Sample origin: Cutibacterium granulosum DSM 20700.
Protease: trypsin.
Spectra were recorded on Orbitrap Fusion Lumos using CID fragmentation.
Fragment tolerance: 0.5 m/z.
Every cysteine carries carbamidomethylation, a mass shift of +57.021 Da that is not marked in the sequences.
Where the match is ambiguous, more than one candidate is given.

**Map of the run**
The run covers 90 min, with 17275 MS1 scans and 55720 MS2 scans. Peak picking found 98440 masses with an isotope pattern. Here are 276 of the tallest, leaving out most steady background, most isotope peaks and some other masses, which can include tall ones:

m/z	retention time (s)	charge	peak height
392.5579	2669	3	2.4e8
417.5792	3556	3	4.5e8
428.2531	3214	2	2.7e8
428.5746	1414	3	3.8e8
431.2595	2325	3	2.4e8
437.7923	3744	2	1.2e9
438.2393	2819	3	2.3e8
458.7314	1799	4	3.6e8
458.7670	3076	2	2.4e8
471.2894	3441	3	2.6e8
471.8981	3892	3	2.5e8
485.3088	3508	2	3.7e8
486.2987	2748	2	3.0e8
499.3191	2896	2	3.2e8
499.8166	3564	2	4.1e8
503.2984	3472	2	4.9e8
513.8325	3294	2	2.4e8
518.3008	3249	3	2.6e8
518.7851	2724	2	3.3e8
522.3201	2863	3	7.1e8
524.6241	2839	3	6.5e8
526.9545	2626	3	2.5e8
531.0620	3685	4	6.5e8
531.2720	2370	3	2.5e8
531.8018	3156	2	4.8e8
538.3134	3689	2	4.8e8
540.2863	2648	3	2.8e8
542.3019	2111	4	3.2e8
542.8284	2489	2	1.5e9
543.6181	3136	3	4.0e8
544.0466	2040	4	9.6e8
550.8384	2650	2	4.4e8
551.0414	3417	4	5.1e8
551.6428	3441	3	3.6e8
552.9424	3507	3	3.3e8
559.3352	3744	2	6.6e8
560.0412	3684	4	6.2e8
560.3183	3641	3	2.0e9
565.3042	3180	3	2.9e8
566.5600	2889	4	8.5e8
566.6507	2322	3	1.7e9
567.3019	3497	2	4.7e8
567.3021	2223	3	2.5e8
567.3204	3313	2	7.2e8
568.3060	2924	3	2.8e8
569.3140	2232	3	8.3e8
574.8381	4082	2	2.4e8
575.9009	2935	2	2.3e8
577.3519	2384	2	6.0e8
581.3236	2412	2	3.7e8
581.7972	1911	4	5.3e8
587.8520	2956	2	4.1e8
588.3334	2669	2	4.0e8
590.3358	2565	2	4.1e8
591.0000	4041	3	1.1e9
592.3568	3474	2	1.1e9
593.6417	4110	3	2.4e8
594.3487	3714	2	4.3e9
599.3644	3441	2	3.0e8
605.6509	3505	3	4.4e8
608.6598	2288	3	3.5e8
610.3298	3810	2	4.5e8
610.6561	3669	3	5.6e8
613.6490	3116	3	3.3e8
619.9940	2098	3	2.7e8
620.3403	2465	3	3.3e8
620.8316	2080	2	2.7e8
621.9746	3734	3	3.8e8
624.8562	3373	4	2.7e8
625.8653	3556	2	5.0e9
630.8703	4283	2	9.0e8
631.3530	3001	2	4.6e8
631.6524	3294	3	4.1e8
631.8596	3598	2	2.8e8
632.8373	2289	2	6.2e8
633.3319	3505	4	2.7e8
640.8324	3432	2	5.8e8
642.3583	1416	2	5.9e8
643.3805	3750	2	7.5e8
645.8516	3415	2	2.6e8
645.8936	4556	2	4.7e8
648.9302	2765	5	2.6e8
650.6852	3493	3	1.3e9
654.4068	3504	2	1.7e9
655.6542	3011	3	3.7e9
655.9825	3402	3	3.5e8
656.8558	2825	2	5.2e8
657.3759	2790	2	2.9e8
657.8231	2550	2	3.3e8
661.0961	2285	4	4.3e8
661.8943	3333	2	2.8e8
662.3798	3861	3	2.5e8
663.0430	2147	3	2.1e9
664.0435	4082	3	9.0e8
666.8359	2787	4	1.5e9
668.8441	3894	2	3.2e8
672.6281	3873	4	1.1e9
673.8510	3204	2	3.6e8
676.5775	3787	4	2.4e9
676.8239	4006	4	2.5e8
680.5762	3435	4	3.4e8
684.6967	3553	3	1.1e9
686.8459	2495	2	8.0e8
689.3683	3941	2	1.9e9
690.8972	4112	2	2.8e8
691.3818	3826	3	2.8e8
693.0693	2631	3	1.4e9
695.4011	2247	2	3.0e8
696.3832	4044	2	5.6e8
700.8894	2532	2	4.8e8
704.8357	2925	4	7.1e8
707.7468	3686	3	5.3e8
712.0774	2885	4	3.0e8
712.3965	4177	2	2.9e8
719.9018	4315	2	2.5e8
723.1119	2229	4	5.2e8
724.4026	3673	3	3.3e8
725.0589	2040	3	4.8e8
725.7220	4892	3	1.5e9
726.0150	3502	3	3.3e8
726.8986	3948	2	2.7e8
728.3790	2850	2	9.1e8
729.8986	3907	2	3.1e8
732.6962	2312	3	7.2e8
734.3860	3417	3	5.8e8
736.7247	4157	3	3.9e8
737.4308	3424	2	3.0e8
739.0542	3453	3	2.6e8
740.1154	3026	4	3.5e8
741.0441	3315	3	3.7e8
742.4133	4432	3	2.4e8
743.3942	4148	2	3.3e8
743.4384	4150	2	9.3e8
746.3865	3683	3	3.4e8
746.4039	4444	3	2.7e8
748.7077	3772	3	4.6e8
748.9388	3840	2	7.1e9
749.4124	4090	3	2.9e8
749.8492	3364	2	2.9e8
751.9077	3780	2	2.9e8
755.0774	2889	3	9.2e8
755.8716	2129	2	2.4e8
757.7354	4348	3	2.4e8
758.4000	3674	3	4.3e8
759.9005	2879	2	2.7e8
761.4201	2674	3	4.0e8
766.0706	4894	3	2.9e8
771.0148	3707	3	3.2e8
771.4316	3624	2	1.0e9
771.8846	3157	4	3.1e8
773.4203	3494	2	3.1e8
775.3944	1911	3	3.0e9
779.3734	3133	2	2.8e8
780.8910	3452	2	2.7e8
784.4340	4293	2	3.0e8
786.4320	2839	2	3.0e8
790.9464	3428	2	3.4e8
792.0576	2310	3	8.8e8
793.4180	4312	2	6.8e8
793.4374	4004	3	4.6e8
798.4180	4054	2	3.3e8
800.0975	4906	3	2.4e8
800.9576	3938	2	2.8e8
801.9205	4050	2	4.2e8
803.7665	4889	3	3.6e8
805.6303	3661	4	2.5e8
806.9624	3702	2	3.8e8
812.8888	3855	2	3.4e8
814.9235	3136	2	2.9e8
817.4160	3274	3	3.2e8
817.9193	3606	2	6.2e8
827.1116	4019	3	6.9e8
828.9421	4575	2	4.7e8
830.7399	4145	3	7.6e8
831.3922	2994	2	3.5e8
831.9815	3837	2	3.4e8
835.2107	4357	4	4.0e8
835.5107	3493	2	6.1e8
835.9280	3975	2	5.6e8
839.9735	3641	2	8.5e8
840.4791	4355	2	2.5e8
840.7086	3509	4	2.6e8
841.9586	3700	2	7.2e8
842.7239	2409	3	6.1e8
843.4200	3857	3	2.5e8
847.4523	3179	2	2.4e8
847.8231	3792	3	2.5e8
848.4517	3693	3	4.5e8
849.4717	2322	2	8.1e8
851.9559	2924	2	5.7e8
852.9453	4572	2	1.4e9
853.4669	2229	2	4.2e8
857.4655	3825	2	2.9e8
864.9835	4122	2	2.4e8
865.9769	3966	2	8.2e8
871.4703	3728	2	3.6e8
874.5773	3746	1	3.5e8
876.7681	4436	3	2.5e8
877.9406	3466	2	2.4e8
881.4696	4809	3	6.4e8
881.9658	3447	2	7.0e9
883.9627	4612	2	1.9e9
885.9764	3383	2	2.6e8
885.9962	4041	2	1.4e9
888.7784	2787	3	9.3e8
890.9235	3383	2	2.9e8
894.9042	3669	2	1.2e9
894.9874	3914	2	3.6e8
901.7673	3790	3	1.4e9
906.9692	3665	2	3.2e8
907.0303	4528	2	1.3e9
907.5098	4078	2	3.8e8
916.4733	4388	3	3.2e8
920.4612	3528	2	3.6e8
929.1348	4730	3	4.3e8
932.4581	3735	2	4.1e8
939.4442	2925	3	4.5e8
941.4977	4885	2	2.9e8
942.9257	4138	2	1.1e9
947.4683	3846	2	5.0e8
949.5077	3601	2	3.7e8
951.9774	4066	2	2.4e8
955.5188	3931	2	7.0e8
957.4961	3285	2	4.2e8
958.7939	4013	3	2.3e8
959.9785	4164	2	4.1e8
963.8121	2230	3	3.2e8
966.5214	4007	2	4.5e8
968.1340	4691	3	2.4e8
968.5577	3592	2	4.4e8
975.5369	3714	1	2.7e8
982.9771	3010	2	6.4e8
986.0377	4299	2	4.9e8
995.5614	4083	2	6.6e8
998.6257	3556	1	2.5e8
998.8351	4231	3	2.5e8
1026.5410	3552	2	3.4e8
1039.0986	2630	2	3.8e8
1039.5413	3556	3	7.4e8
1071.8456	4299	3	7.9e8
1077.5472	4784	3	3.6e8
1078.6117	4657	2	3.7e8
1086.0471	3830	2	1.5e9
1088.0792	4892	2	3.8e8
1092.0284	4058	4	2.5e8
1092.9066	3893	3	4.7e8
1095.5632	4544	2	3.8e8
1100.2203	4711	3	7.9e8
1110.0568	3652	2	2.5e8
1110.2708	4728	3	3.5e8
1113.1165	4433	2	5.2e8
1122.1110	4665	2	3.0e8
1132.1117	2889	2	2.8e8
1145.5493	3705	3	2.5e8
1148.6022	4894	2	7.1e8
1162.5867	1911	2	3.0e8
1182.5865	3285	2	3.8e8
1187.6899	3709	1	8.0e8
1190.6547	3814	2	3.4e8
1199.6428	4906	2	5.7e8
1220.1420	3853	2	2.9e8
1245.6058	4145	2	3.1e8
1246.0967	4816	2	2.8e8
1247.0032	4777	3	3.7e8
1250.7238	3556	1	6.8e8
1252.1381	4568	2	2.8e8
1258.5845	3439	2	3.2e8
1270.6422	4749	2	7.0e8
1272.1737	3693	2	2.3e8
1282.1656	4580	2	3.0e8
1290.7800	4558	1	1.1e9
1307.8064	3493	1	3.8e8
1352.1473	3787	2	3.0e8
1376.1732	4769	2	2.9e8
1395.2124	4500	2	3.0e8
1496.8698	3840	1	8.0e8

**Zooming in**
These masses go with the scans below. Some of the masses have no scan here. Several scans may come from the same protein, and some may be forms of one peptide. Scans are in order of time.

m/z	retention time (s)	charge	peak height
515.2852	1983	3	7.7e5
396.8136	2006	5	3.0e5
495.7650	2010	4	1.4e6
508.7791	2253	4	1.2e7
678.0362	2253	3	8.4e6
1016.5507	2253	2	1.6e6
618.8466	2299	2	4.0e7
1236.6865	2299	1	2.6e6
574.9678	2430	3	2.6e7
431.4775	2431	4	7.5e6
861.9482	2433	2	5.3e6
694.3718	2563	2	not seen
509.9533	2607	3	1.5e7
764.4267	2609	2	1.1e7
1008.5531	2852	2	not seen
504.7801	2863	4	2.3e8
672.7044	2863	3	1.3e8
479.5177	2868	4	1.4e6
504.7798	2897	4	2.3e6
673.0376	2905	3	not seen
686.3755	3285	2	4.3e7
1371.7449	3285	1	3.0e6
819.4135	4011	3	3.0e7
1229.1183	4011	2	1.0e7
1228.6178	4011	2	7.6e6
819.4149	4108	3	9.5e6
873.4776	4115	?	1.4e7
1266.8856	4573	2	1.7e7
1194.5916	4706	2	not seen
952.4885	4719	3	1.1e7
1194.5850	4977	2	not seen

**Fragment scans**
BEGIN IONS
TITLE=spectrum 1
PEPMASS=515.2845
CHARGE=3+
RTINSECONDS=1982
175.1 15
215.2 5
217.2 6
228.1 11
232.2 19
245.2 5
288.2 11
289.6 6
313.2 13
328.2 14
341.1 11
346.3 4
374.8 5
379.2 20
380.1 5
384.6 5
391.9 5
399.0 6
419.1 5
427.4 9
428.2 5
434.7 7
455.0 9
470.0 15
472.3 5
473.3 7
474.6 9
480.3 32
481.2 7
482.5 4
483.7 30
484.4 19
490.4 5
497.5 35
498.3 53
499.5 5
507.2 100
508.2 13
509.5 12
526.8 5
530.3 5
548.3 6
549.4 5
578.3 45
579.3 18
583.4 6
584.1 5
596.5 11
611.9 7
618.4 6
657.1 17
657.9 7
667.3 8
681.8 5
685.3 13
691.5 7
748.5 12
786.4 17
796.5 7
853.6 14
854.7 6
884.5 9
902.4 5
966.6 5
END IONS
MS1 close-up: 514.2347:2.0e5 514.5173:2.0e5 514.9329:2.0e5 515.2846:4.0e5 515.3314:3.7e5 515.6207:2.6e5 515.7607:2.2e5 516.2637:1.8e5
Marked peaks: 175.1 is y1, 232.2 is y2, 379.2 is y3, 507.2 is y4, 578.3 is y5, 691.5 is y6, 346.3 is y6(2+), 748.5 is y7, 374.8 is y7(2+), 228.1 is b2, 497.5 is b5, 596.5 is b6, 796.5 is b8, 853.6 is b9, 427.4 is b9(2+), 966.6 is b10, 483.7 is b10(2+), 583.4 is b12(2+), 657.1 is b13(2+), 215.2 is y2-17, 480.3 is b5-17, 474.6 is y9(2+) or b10-18(2+), 685.3 is b14(2+) or y14-18(2+), 380.1 is y3+i, 481.2 is b5-17+i, 508.2 is y4+i, 579.3 is y5+i, 854.7 is b9+i
Candidate peptides:
* RAGLVVAEGLAQM[+15.9949]GR: secure
From: Methionine aminopeptidase (map, A0A9X5LUK6)

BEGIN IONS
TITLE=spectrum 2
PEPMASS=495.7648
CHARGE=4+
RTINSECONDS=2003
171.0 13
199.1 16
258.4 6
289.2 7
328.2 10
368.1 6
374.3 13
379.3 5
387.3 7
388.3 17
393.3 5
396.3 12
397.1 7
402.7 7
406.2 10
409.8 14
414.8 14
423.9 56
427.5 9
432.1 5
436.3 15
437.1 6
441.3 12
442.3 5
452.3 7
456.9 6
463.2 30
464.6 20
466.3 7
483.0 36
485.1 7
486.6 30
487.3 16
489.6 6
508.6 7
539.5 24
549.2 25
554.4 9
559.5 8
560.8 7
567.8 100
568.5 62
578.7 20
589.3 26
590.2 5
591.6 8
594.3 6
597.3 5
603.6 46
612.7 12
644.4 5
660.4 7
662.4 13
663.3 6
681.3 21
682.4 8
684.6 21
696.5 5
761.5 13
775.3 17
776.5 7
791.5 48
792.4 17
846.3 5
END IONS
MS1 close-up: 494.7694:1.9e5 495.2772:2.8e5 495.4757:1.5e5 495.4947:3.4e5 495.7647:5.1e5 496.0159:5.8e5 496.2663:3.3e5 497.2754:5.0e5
Marked peaks: 466.3 is y4, 483.0 is y8(2+), 539.5 is y9(2+), 567.8 is y10(2+), 603.6 is y11(2+), 696.5 is y12(2+), 387.3 is b3, 589.3 is b5, 775.3 is b6, 388.3 is b6(2+), 846.3 is b7, 423.9 is b7(2+), 452.3 is b8(2+), 590.2 is b5+i, 776.5 is b6+i
Candidate peptides:
* TREAMWAGITQIRPGHR: secure
From: Methionine aminopeptidase (map, A0A9X5LUK6)

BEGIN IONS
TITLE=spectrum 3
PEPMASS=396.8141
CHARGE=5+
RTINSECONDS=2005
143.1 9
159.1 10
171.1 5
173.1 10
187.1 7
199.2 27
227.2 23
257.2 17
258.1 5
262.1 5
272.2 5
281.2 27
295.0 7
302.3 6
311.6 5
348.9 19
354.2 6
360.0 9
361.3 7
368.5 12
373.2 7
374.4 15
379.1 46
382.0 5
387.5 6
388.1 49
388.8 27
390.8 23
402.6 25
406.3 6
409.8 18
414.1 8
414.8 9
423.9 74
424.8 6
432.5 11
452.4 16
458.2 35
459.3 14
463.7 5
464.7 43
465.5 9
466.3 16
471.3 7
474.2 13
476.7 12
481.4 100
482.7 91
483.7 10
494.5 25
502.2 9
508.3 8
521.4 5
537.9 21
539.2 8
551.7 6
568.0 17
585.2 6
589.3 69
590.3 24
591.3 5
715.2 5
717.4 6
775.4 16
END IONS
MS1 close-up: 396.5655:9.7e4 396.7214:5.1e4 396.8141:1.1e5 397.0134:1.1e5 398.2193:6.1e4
Same neutral mass as scan 2, at another charge and at about the same time. The peaks in common include scan 2's b5, b6, b6(2+), b7(2+), b8(2+), y4, y8(2+) and y10(2+).
Marked peaks: 466.3 is y4, 368.5 is y6(2+), 432.5 is y7(2+), 482.7 is y8(2+), 568.0 is y10(2+), 379.1 is y10(3+), 464.7 is y12(3+), 458.2 is b4, 589.3 is b5, 775.4 is b6, 388.1 is b6(2+), 423.9 is b7(2+), 452.4 is b8(2+), 159.1 is imm. W, 459.3 is b4+i, 590.3 is b5+i
Candidate peptides:
* TREAMWAGITQIRPGHR: secure
From: Methionine aminopeptidase (map, A0A9X5LUK6)

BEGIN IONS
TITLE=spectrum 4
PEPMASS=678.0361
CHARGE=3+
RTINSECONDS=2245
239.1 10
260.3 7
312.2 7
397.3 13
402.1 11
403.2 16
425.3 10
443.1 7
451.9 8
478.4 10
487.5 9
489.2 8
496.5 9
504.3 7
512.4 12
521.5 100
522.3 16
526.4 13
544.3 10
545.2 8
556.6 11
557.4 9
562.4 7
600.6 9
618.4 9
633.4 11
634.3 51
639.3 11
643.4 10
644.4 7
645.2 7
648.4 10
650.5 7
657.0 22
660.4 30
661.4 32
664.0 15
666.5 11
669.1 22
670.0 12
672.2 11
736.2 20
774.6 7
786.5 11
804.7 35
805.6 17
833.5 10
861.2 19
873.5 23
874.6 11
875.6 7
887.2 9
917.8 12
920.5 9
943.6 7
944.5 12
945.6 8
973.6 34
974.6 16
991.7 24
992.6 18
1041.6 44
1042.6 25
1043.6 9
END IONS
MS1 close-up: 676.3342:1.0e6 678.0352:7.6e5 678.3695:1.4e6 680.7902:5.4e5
Marked peaks: 260.3 is y2, 397.3 is y3, 526.4 is y4, 639.3 is y5, 786.5 is y6, 873.5 is y7, 944.5 is y8, 1041.6 is y9, 521.5 is y9(2+), 600.6 is y11(2+), 736.2 is y14(2+), 804.7 is y15(2+), 861.2 is y16(2+), 917.8 is y17(2+), 312.2 is b3, 425.3 is b4, 562.4 is b5, 633.4 is b6, 833.5 is b8, 920.5 is b9, 991.7 is b10, 496.5 is b10(2+), 887.2 is b17(2+), 943.6 is b18(2+), 451.9 is b9-18(2+), 973.6 is b10-18, 487.5 is b10-18(2+), 672.2 is parent-18(3+), 874.6 is y7+i, 945.6 is y8+i, 974.6 is b10-18+i, 992.6 is b10+i, 1042.6 is y9+i
Candidate peptides:
* TPILHATVSAPASM[+15.9949]IEHLK: secure
From: Valine--tRNA ligase (valS, A0A9X5LTV8)

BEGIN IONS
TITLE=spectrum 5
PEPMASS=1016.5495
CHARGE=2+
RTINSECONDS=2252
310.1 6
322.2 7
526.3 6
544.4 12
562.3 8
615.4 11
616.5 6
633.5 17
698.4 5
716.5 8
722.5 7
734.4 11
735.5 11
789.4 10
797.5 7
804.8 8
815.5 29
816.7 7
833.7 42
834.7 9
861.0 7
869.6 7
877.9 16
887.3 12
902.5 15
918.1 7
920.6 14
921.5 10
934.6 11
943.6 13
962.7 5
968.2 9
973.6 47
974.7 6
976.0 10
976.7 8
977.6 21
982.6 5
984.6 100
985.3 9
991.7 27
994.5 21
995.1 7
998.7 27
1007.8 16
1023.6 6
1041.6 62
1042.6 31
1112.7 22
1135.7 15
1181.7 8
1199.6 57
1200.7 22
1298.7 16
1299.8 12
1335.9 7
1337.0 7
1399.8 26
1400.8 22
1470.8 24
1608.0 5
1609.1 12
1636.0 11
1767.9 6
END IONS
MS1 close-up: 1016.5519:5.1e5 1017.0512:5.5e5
The same neutral mass as scan 4, in a different charge state and at about the same time. Shared peaks include scan 4's b9, b10, b17(2+), b18(2+), y4, y9, y15(2+) and y16(2+).
Marked peaks: 526.3 is y4, 1041.6 is y9, 1112.7 is y10, 1199.6 is y11, 1298.7 is y12, 1399.8 is y13, 1470.8 is y14, 804.8 is y15(2+), 861.0 is y16(2+), 562.3 is b5, 633.5 is b6, 734.4 is b7, 833.7 is b8, 920.6 is b9, 991.7 is b10, 1636.0 is b16, 887.3 is b17(2+), 943.6 is b18(2+), 1023.6 is y9-18, 1181.7 is y11-18, 544.4 is b5-18, 615.4 is b6-18, 716.5 is b7-18, 815.5 is b8-18, 902.5 is b9-18, 973.6 is b10-18, 1007.8 is parent-18(2+), 816.7 is b8-18+i, 834.7 is b8+i, 921.5 is b9+i, 974.7 is b10-18+i, 1042.6 is y9+i, 1200.7 is y11+i, 1299.8 is y12+i, 1400.8 is y13+i
Candidate peptides:
* TPILHATVSAPASM[+15.9949]IEHLK: secure
From: Valine--tRNA ligase (valS, A0A9X5LTV8)

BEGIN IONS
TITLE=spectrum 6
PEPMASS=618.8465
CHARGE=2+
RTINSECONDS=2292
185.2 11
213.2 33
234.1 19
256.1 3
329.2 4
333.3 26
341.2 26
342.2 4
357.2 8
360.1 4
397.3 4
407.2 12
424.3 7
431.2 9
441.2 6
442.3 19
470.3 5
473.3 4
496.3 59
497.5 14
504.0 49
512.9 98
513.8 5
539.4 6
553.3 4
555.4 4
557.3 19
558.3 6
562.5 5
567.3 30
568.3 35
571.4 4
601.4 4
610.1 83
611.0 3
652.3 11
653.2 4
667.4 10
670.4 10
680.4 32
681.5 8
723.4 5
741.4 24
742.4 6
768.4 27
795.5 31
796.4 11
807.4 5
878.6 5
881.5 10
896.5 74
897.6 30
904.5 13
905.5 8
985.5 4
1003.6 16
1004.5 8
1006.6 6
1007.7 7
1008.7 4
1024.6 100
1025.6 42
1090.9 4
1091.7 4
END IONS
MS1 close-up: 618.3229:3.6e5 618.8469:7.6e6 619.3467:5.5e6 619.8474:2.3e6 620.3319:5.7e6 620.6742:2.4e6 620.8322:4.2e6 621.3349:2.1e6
Marked peaks: 234.1 is y2, 333.3 is y3, 496.3 is y4, 567.3 is y5, 680.4 is y6, 795.5 is y7, 896.5 is y8, 1024.6 is y9, 512.9 is y9(2+), 562.5 is y10(2+), 213.2 is b2, 341.2 is b3, 442.3 is b4, 557.3 is b5, 670.4 is b6, 741.4 is b7, 904.5 is b8, 1003.6 is b9, 878.6 is y8-18, 1006.6 is y9-18, 504.0 is y9-18(2+), 424.3 is b4-18, 539.4 is b5-18, 652.3 is b6-18, 723.4 is b7-18, 985.5 is b9-18, 185.2 is a2, 610.1 is parent-18(2+), 558.3 is b5+i, 653.2 is b6-18+i, 681.5 is y6+i, 742.4 is b7+i, 796.4 is y7+i, 897.6 is y8+i, 905.5 is b8+i, 1004.5 is b9+i, 1025.6 is y9+i
Candidate peptides:
* LVQTDLAYVSK: secure
From: Valine--tRNA ligase (valS, A0A9X5LTV8)

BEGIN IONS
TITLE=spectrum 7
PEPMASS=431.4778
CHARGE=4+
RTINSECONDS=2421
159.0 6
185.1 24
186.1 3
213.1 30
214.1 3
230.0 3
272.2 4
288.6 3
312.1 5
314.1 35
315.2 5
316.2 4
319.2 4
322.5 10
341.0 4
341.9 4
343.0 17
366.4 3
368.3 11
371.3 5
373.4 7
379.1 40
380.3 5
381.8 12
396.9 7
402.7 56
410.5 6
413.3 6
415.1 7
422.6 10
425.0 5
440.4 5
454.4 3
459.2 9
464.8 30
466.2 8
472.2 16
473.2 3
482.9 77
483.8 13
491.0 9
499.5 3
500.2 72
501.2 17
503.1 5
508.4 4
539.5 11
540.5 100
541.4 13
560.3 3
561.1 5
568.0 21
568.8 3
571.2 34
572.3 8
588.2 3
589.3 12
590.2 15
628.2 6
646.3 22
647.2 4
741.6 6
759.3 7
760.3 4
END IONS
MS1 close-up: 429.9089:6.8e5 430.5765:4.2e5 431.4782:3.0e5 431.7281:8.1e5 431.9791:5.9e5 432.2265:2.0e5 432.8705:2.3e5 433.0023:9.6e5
Compared with scan 2, the neutral mass is about 257.15 Da lighter. Recurring here: that scan's y4, y8(2+), y9(2+) and y10(2+). Moved by the same mass: scan 2's b7 to 589.3 (b5 here).
Marked peaks: 312.1 is y2, 185.1 is y3(2+), 466.2 is y4, 368.3 is y6(2+), 482.9 is y8(2+), 322.5 is y8(3+), 539.5 is y9(2+), 568.0 is y10(2+), 379.1 is y10(3+), 402.7 is y11(3+), 464.8 is y12(3+), 589.3 is b5, 646.3 is b6, 759.3 is b7, 314.1 is b3-18, 500.2 is b4-18, 571.2 is b5-18, 159.0 is imm. W, 501.2 is b4-18+i, 572.3 is b5-18+i, 647.2 is b6+i, 760.3 is b7+i
Candidate peptides:
* EAMWAGITQIRPGHR: secure
From: Methionine aminopeptidase (map, A0A9X5LUK6)

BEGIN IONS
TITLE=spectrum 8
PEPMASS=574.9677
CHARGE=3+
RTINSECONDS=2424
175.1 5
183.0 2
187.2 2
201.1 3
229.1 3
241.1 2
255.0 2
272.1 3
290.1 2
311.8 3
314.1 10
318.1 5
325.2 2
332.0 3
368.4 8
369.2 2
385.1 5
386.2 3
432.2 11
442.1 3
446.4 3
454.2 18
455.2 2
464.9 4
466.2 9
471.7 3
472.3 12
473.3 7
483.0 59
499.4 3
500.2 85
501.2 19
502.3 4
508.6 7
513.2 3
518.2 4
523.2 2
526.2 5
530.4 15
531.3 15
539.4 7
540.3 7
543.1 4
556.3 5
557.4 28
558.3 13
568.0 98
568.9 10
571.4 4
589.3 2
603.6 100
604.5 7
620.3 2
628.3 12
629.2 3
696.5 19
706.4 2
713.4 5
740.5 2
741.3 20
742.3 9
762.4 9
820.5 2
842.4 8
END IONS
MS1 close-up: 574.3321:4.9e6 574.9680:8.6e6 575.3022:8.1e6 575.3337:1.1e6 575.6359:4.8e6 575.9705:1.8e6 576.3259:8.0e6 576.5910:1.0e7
Same neutral mass as scan 7, at another charge and at about the same time. The peaks in common include scan 7's b5, y4, y8(2+), y9(2+) and y10(2+).
Marked peaks: 175.1 is y1, 466.2 is y4, 432.2 is y7(2+), 483.0 is y8(2+), 539.4 is y9(2+), 568.0 is y10(2+), 603.6 is y11(2+), 696.5 is y12(2+), 762.4 is y13(2+), 201.1 is b2, 332.0 is b3, 518.2 is b4, 589.3 is b5, 706.4 is b13(2+), 530.4 is y9-18(2+), 314.1 is b3-18, 500.2 is b4-18, 628.3 is b6-18, 741.3 is b7-18, 842.4 is b8-18, 501.2 is b4-18+i, 629.2 is b6-18+i, 742.3 is b7-18+i
Candidate peptides:
* EAMWAGITQIRPGHR: secure
From: Methionine aminopeptidase (map, A0A9X5LUK6)

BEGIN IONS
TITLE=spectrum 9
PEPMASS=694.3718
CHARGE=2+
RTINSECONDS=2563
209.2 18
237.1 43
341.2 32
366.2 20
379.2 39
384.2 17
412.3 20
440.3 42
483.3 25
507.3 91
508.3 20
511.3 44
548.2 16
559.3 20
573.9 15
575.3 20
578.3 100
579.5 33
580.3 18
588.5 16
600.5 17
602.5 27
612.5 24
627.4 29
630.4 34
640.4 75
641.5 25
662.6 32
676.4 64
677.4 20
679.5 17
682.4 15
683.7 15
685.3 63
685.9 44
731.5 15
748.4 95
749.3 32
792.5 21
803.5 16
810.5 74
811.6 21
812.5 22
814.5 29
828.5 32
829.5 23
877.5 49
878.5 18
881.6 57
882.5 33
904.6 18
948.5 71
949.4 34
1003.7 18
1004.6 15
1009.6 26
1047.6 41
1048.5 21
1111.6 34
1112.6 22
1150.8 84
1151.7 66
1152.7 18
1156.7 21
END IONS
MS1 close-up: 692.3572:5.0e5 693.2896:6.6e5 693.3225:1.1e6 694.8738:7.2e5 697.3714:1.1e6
Relative to scan 1, the neutral mass is about 156.10 Da lighter. Shared peaks include that scan's y3, y4, y5 and y7. Shifted by that mass: that scan's b5 to 341.2 (b4 here), b6 to 440.3 (b5 here), b8 to 640.4 (b7 here), b10 to 810.5 (b9 here).
Marked peaks: 379.2 is y3, 507.3 is y4, 578.3 is y5, 748.4 is y7, 877.5 is y8, 948.5 is y9, 1047.6 is y10, 573.9 is y11(2+), 630.4 is y12(2+), 341.2 is b4, 440.3 is b5, 511.3 is b6, 640.4 is b7, 810.5 is b9, 881.6 is b10, 1009.6 is b11, 1156.7 is b12, 679.5 is b8-18, 792.5 is b9-18, 412.3 is a5, 483.3 is a6, 685.3 is parent-18(2+), 508.3 is y4+i, 579.5 is y5+i, 641.5 is b7+i, 749.3 is y7+i, 811.6 is b9+i, 878.5 is y8+i, 882.5 is b10+i, 949.4 is y9+i, 1048.5 is y10+i
Candidate peptides:
* AGLVVAEGLAQM[+15.9949]GR: secure
From: Methionine aminopeptidase (map, A0A9X5LUK6)

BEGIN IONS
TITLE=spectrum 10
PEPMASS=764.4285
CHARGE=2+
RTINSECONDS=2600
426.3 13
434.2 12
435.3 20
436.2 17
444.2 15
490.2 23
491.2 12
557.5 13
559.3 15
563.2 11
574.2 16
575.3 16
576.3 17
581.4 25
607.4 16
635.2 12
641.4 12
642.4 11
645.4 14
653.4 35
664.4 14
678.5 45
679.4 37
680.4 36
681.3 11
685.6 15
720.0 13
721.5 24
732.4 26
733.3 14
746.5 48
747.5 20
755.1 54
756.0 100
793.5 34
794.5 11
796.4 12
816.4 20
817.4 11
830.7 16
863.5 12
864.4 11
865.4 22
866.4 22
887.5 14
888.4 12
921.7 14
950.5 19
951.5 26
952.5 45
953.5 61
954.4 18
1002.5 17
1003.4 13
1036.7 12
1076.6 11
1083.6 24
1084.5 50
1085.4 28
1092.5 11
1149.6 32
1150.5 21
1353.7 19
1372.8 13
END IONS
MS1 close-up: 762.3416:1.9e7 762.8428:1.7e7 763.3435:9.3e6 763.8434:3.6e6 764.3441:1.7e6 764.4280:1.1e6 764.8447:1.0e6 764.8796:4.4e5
Marked peaks: 732.4 is y7, 796.4 is b8, 1353.7 is b14, 755.1 is parent-18(2+), 733.3 is y7+i
Candidate peptides:
* RAGLVVAEGLAQMGR: uncertain
From: Methionine aminopeptidase (map, A0A9X5LUK6), if the peptide is right

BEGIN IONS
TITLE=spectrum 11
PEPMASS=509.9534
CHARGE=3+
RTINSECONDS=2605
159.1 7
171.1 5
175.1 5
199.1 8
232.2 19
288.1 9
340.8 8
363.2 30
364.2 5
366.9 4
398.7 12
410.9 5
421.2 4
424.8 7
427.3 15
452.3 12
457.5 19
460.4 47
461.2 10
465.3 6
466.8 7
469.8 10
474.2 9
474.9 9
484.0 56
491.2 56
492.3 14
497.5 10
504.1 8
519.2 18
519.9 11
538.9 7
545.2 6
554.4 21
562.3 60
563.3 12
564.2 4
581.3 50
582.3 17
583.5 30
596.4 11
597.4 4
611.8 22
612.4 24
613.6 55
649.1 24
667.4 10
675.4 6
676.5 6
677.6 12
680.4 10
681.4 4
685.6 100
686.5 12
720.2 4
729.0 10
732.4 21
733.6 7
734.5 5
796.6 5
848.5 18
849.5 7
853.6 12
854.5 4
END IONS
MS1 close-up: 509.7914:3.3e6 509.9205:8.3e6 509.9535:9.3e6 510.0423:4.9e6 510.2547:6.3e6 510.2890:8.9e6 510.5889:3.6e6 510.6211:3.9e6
Compared with scan 1, the neutral mass is about 15.99 Da lighter. Recurring here: scan 1's b6, b8, b9, b9(2+), b10(2+), b12(2+), y1 and y2. Shifted by that mass, divided by the ion's charge: that scan's b13(2+) to 649.1, y3 to 363.2, y4 to 491.2, y5 to 562.3, y6 to 675.4.
Marked peaks: 175.1 is y1, 232.2 is y2, 363.2 is y3, 491.2 is y4, 562.3 is y5, 675.4 is y6, 732.4 is y7, 366.9 is y7(2+), 466.8 is y9(2+), 497.5 is b5, 596.4 is b6, 667.4 is b7, 796.6 is b8, 398.7 is b8(2+), 853.6 is b9, 427.3 is b9(2+), 484.0 is b10(2+), 583.5 is b12(2+), 649.1 is b13(2+), 474.2 is y4-17, 545.2 is y5-17, 474.9 is b10-18(2+), 677.6 is b14(2+) or y14-18(2+), 504.1 is parent-18(3+), 364.2 is y3+i, 492.3 is y4+i, 563.3 is y5+i, 597.4 is b6+i, 733.6 is y7+i, 854.5 is b9+i
Candidate peptides:
* RAGLVVAEGLAQMGR: secure
From: Methionine aminopeptidase (map, A0A9X5LUK6)

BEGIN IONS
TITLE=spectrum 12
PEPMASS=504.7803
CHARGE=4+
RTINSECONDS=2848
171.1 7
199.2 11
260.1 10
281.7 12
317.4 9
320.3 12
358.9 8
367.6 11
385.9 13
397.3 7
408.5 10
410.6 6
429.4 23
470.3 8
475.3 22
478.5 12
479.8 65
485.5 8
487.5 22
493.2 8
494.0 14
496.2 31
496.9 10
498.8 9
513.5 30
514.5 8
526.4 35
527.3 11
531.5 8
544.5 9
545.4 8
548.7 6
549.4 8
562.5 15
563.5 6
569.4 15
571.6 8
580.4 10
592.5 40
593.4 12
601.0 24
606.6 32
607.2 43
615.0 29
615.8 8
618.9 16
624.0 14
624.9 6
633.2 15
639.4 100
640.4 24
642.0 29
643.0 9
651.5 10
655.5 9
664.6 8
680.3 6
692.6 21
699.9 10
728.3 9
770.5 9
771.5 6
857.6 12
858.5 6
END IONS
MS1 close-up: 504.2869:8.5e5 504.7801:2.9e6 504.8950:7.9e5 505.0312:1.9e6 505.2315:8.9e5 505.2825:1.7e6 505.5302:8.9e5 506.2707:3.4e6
Relative to scan 4, this peptide measures about 15.99 Da lighter. Recurring here: that scan's b5, b10(2+), y2, y3, y4 and y5. Moved by the same mass, divided by the ion's charge: that scan's y6 to 770.5, y7 to 857.6, y9(2+) to 513.5, y11(2+) to 592.5, y14(2+) to 728.3.
Marked peaks: 260.1 is y2, 397.3 is y3, 526.4 is y4, 639.4 is y5, 770.5 is y6, 857.6 is y7, 513.5 is y9(2+), 548.7 is y10(2+), 592.5 is y11(2+), 642.0 is y12(2+), 692.6 is y13(2+), 728.3 is y14(2+), 199.2 is b2, 562.5 is b5, 281.7 is b5(2+), 317.4 is b6(2+), 496.2 is b10(2+), 580.4 is b12(2+), 624.0 is b13(2+), 487.5 is b10-18(2+), 571.6 is b12-18(2+), 615.0 is b13-18(2+), 171.1 is a2, 527.3 is y4+i, 563.5 is b5+i, 640.4 is y5+i, 858.5 is y7+i
Candidate peptides:
* TPILHATVSAPASMIEHLK: secure
From: Valine--tRNA ligase (valS, A0A9X5LTV8)

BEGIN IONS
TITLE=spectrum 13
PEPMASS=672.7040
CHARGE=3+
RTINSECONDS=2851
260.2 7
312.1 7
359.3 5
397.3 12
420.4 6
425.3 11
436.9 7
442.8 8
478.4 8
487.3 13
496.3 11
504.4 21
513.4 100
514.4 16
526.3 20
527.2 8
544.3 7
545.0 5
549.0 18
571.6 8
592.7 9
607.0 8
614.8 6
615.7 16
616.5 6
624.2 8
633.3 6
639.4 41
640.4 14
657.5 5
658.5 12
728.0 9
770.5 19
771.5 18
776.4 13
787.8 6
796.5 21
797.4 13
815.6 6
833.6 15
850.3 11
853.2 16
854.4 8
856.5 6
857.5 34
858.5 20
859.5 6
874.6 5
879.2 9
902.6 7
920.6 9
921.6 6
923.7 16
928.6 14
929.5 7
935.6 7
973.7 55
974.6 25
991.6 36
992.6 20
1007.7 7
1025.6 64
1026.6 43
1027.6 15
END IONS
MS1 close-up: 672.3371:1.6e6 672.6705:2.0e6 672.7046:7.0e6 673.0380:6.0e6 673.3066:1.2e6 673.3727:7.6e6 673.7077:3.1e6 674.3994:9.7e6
The same neutral mass as scan 12, in a different charge state and at about the same time. Shared peaks include that scan's y4, y5, y6, y7, y9(2+), y10(2+), y11(2+) and y14(2+).
Marked peaks: 260.2 is y2, 397.3 is y3, 526.3 is y4, 639.4 is y5, 770.5 is y6, 857.5 is y7, 928.6 is y8, 1025.6 is y9, 513.4 is y9(2+), 549.0 is y10(2+), 592.7 is y11(2+), 728.0 is y14(2+), 796.5 is y15(2+), 853.2 is y16(2+), 607.0 is y17(3+), 312.1 is b3, 425.3 is b4, 833.6 is b8, 920.6 is b9, 991.6 is b10, 496.3 is b10(2+), 545.0 is b11(2+), 879.2 is b17(2+), 935.6 is b18(2+), 504.4 is y9-18(2+), 815.6 is b8-18, 902.6 is b9-18, 487.3 is b10-18(2+), 624.2 is b13(2+) or b18(3+), 527.2 is y4+i, 640.4 is y5+i, 858.5 is y7+i, 921.6 is b9+i, 929.5 is y8+i, 992.6 is b10+i, 1026.6 is y9+i
Candidate peptides:
* TPILHATVSAPASMIEHLK: secure
From: Valine--tRNA ligase (valS, A0A9X5LTV8)

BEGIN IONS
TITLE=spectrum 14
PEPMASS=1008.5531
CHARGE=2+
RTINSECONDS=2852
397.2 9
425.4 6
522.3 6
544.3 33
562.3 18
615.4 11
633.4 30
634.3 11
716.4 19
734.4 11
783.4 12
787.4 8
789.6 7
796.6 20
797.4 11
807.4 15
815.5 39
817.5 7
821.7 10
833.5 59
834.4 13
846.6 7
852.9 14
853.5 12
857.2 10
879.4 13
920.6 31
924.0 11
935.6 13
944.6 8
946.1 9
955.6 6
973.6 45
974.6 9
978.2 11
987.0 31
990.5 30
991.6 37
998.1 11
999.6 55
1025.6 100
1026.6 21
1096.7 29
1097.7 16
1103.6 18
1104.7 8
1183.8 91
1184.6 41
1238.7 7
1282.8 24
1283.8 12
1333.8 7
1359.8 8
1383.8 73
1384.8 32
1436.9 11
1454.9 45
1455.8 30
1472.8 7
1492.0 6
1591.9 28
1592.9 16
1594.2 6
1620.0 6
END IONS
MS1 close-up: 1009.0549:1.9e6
Same neutral mass as scan 13, in a different charge state and at about the same time. Shared peaks include scan 13's b4, b8, b9, b10, b18(2+), y3, y9 and y15(2+).
Marked peaks: 397.2 is y3, 1025.6 is y9, 1096.7 is y10, 1183.8 is y11, 1282.8 is y12, 1383.8 is y13, 1454.9 is y14, 1591.9 is y15, 796.6 is y15(2+), 425.4 is b4, 562.3 is b5, 633.4 is b6, 734.4 is b7, 833.5 is b8, 920.6 is b9, 991.6 is b10, 1620.0 is b16, 935.6 is b18(2+), 1436.9 is y14-18, 544.3 is b5-18, 615.4 is b6-18, 716.4 is b7-18, 815.5 is b8-18, 973.6 is b10-18, 1359.8 is b14-18, 1472.8 is b15-18, 999.6 is parent-18(2+), 634.3 is b6+i, 834.4 is b8+i, 974.6 is b10-18+i, 1026.6 is y9+i, 1097.7 is y10+i, 1184.6 is y11+i, 1283.8 is y12+i, 1384.8 is y13+i, 1455.8 is y14+i, 1592.9 is y15+i
Candidate peptides:
* TPILHATVSAPASMIEHLK: secure
From: Valine--tRNA ligase (valS, A0A9X5LTV8)

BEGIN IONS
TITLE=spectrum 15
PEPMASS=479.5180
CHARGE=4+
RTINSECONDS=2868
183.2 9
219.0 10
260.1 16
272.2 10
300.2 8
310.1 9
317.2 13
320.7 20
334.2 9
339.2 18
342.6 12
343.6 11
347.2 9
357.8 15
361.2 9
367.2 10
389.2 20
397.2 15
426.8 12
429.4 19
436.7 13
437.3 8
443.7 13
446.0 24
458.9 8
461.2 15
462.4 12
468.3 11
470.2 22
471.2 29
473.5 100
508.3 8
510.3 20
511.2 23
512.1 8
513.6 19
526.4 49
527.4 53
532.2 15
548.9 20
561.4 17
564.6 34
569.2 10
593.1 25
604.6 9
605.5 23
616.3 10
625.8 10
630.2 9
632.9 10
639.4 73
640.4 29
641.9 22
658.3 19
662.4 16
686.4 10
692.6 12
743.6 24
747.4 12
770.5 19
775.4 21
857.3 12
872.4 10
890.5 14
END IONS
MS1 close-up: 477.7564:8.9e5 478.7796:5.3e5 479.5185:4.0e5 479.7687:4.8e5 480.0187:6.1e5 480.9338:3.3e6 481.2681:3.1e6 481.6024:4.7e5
Compared with scan 13, the neutral mass is about 101.05 Da lighter. Recurring here: scan 13's y2, y3, y4, y5, y6, y9(2+) and y10(2+). Moved by the same mass, divided by the ion's charge: scan 13's b10 to 890.5 (b9 here), b10(2+) to 446.0 (b9(2+) here).
Marked peaks: 260.1 is y2, 397.2 is y3, 526.4 is y4, 639.4 is y5, 770.5 is y6, 513.6 is y9(2+), 548.9 is y10(2+), 641.9 is y12(2+), 692.6 is y13(2+), 890.5 is b9, 446.0 is b9(2+), 508.3 is y4-18, 564.6 is b12-18(2+), 183.2 is a2, 640.4 is y5+i
Candidate peptides:
* PILHATVSAPASMIEHLK: secure
From: Valine--tRNA ligase (valS, A0A9X5LTV8)

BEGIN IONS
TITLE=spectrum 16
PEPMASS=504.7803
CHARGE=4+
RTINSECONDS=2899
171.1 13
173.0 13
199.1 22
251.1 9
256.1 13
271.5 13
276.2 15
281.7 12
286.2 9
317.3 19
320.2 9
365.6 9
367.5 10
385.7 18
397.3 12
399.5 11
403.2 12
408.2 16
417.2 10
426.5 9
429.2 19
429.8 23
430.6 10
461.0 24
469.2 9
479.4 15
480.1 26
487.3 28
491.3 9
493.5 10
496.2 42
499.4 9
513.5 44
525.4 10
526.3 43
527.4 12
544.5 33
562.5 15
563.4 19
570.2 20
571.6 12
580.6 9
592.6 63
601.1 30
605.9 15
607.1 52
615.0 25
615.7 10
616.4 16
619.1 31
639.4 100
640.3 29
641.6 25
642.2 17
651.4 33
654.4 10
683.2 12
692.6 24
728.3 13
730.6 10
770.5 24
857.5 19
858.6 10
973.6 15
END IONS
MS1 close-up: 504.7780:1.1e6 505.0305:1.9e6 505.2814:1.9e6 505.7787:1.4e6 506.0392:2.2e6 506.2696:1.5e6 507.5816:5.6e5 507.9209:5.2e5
The same precursor as scan 12. Recurring here: that scan's y3, y4, y5, y6, y7, y9(2+), y11(2+) and y13(2+).
Marked peaks: 397.3 is y3, 526.3 is y4, 639.4 is y5, 320.2 is y5(2+), 770.5 is y6, 857.5 is y7, 429.2 is y7(2+), 513.5 is y9(2+), 592.6 is y11(2+), 692.6 is y13(2+), 607.1 is y17(3+), 199.1 is b2, 281.7 is b5(2+), 317.3 is b6(2+), 417.2 is b8(2+), 461.0 is b9(2+), 496.2 is b10(2+), 487.3 is b10-18(2+), 615.0 is b13-18(2+), 171.1 is a2, 527.4 is y4+i, 640.3 is y5+i, 858.6 is y7+i
Candidate peptides:
* TPILHATVSAPASMIEHLK: secure
From: Valine--tRNA ligase (valS, A0A9X5LTV8)

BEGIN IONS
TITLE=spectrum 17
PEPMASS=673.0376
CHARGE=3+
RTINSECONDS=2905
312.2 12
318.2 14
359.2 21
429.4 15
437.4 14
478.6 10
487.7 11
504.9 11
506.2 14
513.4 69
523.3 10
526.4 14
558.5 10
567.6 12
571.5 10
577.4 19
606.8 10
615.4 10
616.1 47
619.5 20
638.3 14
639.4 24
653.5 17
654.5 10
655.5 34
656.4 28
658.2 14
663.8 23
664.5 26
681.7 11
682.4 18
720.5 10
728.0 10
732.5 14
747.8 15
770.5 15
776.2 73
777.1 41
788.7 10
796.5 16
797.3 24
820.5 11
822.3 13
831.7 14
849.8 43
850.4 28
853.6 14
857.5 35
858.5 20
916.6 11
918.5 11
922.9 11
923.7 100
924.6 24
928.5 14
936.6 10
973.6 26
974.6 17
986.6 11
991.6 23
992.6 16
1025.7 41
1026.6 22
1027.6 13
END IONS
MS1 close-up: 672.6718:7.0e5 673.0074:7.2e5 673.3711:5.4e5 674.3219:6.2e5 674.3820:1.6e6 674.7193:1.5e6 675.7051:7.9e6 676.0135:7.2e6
Marked peaks: 526.4 is y4, 639.4 is y5, 770.5 is y6, 857.5 is y7, 928.5 is y8, 1025.7 is y9, 513.4 is y9(2+), 728.0 is y14(2+), 796.5 is y15(2+), 312.2 is b3, 991.6 is b10, 858.5 is y7+i, 992.6 is b10+i, 1026.6 is y9+i
Candidate peptides:
* TPILHATVSAPASMIEHLK via the M+1 peak: secure
From: Valine--tRNA ligase (valS, A0A9X5LTV8)

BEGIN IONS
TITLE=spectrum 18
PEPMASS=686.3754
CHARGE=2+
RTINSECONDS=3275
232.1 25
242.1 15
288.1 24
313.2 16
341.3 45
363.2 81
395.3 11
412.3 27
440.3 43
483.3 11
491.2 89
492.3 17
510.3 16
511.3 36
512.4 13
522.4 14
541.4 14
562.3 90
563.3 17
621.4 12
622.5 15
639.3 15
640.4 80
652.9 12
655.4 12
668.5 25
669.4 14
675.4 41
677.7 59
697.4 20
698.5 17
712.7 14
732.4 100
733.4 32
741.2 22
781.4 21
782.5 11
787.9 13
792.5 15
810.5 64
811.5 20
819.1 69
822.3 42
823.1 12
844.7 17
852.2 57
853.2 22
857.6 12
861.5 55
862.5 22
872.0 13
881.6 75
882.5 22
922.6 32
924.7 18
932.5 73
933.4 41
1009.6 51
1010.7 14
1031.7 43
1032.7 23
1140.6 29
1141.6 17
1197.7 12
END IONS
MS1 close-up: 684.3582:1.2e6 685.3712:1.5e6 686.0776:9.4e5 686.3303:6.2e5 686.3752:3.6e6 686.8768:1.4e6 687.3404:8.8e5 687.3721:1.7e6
Against scan 9, this peptide measures about 15.99 Da lighter. Shared peaks include that scan's b4, b5, b6, b7, b9, b10 and b11. Moved by the same mass: that scan's b12 to 1140.6, y3 to 363.2, y4 to 491.2, y5 to 562.3, y7 to 732.4.
Marked peaks: 232.1 is y2, 363.2 is y3, 491.2 is y4, 562.3 is y5, 675.4 is y6, 732.4 is y7, 861.5 is y8, 932.5 is y9, 1031.7 is y10, 242.1 is b3, 341.3 is b4, 440.3 is b5, 511.3 is b6, 640.4 is b7, 697.4 is b8, 810.5 is b9, 881.6 is b10, 1009.6 is b11, 1140.6 is b12, 1197.7 is b13, 792.5 is b9-18, 313.2 is a4, 412.3 is a5, 483.3 is a6, 622.5 is y12(2+) or b7-18, 677.7 is parent-18(2+), 492.3 is y4+i, 512.4 is b6+i, 563.3 is y5+i, 733.4 is y7+i, 811.5 is b9+i, 862.5 is y8+i, 882.5 is b10+i, 933.4 is y9+i, 1010.7 is b11+i, 1032.7 is y10+i, 1141.6 is b12+i
Candidate peptides:
* AGLVVAEGLAQMGR: secure
From: Methionine aminopeptidase (map, A0A9X5LUK6)

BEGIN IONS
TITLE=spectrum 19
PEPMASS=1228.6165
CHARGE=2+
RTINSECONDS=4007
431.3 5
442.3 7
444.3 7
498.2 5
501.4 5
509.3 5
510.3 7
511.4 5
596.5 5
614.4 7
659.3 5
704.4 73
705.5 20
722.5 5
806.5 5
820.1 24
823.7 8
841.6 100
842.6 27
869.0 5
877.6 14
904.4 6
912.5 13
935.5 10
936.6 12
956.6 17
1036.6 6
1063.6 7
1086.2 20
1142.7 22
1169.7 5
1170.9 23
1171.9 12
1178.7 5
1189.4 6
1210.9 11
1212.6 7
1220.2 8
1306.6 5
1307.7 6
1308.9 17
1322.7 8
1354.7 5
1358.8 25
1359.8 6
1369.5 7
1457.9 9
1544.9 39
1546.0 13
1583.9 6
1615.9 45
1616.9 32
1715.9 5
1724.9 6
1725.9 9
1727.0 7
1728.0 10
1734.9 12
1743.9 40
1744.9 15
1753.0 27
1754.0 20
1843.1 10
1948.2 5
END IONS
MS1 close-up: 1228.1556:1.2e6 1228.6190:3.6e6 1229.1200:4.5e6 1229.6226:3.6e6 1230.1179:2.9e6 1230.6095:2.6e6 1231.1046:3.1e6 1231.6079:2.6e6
Marked peaks: 704.4 is y6, 956.6 is y8, 1142.7 is y9, 1358.8 is y11, 1457.9 is y12, 1544.9 is y13, 1615.9 is y14, 1743.9 is y15, 1843.1 is y16, 1036.6 is y19(2+), 1086.2 is y20(2+), 614.4 is b7, 912.5 is b10, 1753.0 is b17, 1212.6 is y10-17, 1725.9 is y15-18, 596.5 is b7-18, 1734.9 is b17-18, 1724.9 is a17, 823.7 is b9-18 or y7-18, 841.6 is y7 or b9, 705.5 is y6+i, 1359.8 is y11+i, 1546.0 is y13+i, 1616.9 is y14+i, 1744.9 is y15+i, 1754.0 is b17+i
Candidate peptides:
* IGDVSAAVQASVESWDHPYGIVR: secure
From: Methionine aminopeptidase (map, A0A9X5LUK6)

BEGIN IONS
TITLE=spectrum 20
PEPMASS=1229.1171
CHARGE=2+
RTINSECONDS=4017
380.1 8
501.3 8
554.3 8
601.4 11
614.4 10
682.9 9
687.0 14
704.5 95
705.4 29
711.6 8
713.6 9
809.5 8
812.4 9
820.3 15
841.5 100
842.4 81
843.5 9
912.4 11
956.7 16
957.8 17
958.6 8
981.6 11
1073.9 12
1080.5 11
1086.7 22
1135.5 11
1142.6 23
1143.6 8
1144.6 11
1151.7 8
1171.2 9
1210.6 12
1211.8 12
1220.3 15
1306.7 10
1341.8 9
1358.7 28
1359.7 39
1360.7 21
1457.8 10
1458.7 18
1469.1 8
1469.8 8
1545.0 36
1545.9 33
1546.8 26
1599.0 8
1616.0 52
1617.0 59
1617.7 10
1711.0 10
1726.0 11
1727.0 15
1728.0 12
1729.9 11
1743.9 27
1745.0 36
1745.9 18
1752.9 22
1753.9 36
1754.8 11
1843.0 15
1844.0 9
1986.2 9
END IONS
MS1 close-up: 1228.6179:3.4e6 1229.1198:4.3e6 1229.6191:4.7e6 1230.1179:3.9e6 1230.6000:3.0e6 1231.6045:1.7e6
Marked peaks: 704.5 is y6, 956.7 is y8, 1142.6 is y9, 1358.7 is y11, 1457.8 is y12, 1545.0 is y13, 1616.0 is y14, 1743.9 is y15, 1843.0 is y16, 957.8 is y17(2+), 614.4 is b7, 713.6 is b8, 1752.9 is b17, 1341.8 is y11-17, 1726.0 is y15-18, 981.6 is b11-18, 841.5 is y7 or b9, 705.4 is y6+i, 1545.9 is y13+i, 1617.0 is y14+i, 1745.0 is y15+i, 1844.0 is y16+i
Candidate peptides:
* IGDVSAAVQASVESWDHPYGIVR via the M+1 peak: probable
* IGDVSAAVQ[+0.9840]ASVESWDHPYGIVR: outside chance
The extra dalton could be deamidation or an isotope peak.
From: Methionine aminopeptidase (map, A0A9X5LUK6)

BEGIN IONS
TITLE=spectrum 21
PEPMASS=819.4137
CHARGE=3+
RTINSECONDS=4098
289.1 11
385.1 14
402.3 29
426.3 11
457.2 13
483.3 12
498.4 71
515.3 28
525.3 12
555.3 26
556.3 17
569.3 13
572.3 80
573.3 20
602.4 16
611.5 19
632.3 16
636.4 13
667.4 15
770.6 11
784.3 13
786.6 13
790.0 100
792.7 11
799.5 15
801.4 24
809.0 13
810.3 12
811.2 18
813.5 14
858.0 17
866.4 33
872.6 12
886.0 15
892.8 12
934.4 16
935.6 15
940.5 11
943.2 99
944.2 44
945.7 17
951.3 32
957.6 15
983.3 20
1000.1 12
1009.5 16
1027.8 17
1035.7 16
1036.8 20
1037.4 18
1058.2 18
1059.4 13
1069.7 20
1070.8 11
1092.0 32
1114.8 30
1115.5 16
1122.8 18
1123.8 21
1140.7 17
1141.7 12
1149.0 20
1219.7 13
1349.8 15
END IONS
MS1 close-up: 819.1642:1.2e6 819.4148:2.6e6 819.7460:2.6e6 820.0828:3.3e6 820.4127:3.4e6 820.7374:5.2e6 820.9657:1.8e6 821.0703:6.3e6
Marked peaks: 572.3 is y9(2+), 872.6 is y15(2+), 957.6 is y17(2+), 1036.8 is y19(2+), 385.1 is b4, 1035.7 is b20(2+), 1092.0 is b21(2+), 426.3 is y4-18, 525.3 is b6-18, 799.5 is b16-18(2+) or y14-18(2+)
Candidate peptides:
* IGDVSAAVQASVESWDHPYGIVR: probable
From: Methionine aminopeptidase (map, A0A9X5LUK6)

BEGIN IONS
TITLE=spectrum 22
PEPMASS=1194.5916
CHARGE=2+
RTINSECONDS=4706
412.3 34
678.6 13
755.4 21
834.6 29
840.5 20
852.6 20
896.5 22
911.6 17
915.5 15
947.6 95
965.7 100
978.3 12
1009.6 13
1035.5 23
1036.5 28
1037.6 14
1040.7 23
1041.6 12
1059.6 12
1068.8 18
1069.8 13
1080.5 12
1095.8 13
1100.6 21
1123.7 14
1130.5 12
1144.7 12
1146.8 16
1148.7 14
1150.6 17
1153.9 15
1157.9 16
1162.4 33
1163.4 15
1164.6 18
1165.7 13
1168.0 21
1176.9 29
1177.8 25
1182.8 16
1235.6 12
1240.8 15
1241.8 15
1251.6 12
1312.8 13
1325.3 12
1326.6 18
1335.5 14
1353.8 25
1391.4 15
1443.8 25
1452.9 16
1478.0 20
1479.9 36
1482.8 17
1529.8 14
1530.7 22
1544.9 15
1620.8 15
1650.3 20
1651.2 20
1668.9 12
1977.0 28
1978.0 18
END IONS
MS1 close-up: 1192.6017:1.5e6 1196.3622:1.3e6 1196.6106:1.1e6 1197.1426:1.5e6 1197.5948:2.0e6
Marked peaks: 412.3 is y4, 840.5 is y8, 911.6 is y9, 1040.7 is y10, 1240.8 is y12, 1353.8 is y13, 1482.8 is y14, 1668.9 is y16, 1035.5 is b9, 1148.7 is b10, 1235.6 is b11, 1977.0 is b18, 1530.7 is b14-18, 1041.6 is y10+i, 1241.8 is y12+i, 1978.0 is b18+i
Candidate peptides:
* FTWVEGGEELSLEAELGEPPAK: probable
From: Valine--tRNA ligase (valS, A0A9X5LTV8)

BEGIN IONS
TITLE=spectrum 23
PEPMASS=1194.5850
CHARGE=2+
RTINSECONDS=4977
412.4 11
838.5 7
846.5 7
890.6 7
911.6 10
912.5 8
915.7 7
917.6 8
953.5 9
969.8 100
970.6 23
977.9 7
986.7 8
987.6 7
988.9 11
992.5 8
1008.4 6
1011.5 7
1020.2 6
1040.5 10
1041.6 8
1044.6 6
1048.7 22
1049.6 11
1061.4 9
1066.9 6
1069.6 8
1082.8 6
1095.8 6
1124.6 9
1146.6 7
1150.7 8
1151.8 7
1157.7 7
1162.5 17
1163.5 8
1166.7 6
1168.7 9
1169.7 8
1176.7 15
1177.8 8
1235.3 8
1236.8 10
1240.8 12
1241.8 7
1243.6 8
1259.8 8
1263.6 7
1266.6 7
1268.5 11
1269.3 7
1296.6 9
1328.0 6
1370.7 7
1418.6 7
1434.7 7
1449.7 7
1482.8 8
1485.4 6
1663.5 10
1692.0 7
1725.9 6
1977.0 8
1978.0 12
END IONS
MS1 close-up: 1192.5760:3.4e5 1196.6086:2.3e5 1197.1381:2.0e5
Same precursor as scan 22, but 5 min later. Recurring here: scan 22's b18, y4, y9, y10, y12 and y14.
Marked peaks: 412.4 is y4, 911.6 is y9, 1040.5 is y10, 1240.8 is y12, 1482.8 is y14, 1725.9 is y17, 1977.0 is b18, 1449.7 is a13, 1241.8 is y12+i, 1978.0 is b18+i
Candidate peptides:
* FTWVEGGEELSLEAELGEPPAK: probable
From: Valine--tRNA ligase (valS, A0A9X5LTV8)

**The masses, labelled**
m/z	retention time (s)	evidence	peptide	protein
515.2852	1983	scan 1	RAGLVVAEGLAQM[+15.9949]GR	map
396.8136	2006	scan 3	TREAMWAGITQIRPGHR	map
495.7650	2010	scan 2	TREAMWAGITQIRPGHR	map
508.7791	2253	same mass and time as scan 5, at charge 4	TPILHATVSAPASM[+15.9949]IEHLK	valS
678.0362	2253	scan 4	TPILHATVSAPASM[+15.9949]IEHLK	valS
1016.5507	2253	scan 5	TPILHATVSAPASM[+15.9949]IEHLK	valS
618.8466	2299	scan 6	LVQTDLAYVSK	valS
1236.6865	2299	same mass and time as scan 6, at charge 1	LVQTDLAYVSK	valS
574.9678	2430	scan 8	EAMWAGITQIRPGHR	map
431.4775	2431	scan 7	EAMWAGITQIRPGHR	map
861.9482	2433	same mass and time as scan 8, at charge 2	EAMWAGITQIRPGHR	map
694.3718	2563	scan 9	AGLVVAEGLAQM[+15.9949]GR	map
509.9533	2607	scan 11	RAGLVVAEGLAQMGR	map
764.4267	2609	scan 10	RAGLVVAEGLAQMGR (uncertain)	map, if the peptide is right
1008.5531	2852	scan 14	TPILHATVSAPASMIEHLK	valS
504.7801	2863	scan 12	TPILHATVSAPASMIEHLK	valS
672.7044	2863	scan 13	TPILHATVSAPASMIEHLK	valS
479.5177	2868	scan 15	PILHATVSAPASMIEHLK	valS
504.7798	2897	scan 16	TPILHATVSAPASMIEHLK	valS
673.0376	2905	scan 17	TPILHATVSAPASMIEHLK via the M+1 peak	valS
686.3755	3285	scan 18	AGLVVAEGLAQMGR	map
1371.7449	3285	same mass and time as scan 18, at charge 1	AGLVVAEGLAQMGR	map
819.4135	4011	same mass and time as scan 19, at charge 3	IGDVSAAVQASVESWDHPYGIVR	map
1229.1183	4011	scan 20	IGDVSAAVQASVESWDHPYGIVR via the M+1 peak	map
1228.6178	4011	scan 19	IGDVSAAVQASVESWDHPYGIVR	map
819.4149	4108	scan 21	IGDVSAAVQASVESWDHPYGIVR	map
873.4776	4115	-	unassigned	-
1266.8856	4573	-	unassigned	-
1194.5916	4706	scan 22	FTWVEGGEELSLEAELGEPPAK	valS
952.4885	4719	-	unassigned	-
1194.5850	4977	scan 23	FTWVEGGEELSLEAELGEPPAK	valS

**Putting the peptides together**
- Scans 1, 2, 3, 7, 8, 9, 11, 18, 19, 20 and 21: 5 peptides of Methionine aminopeptidase (map, A0A9X5LUK6). These scans cover residues 20-34 and 137-176 of its 279 residues. Scan 10 may belong here too.
- Scans 4, 5, 6, 12, 13, 14, 15, 16, 17, 22 and 23: 4 peptides of Valine--tRNA ligase (valS, A0A9X5LTV8). These scans cover residues 808-837 and 841-862 of its 864 residues.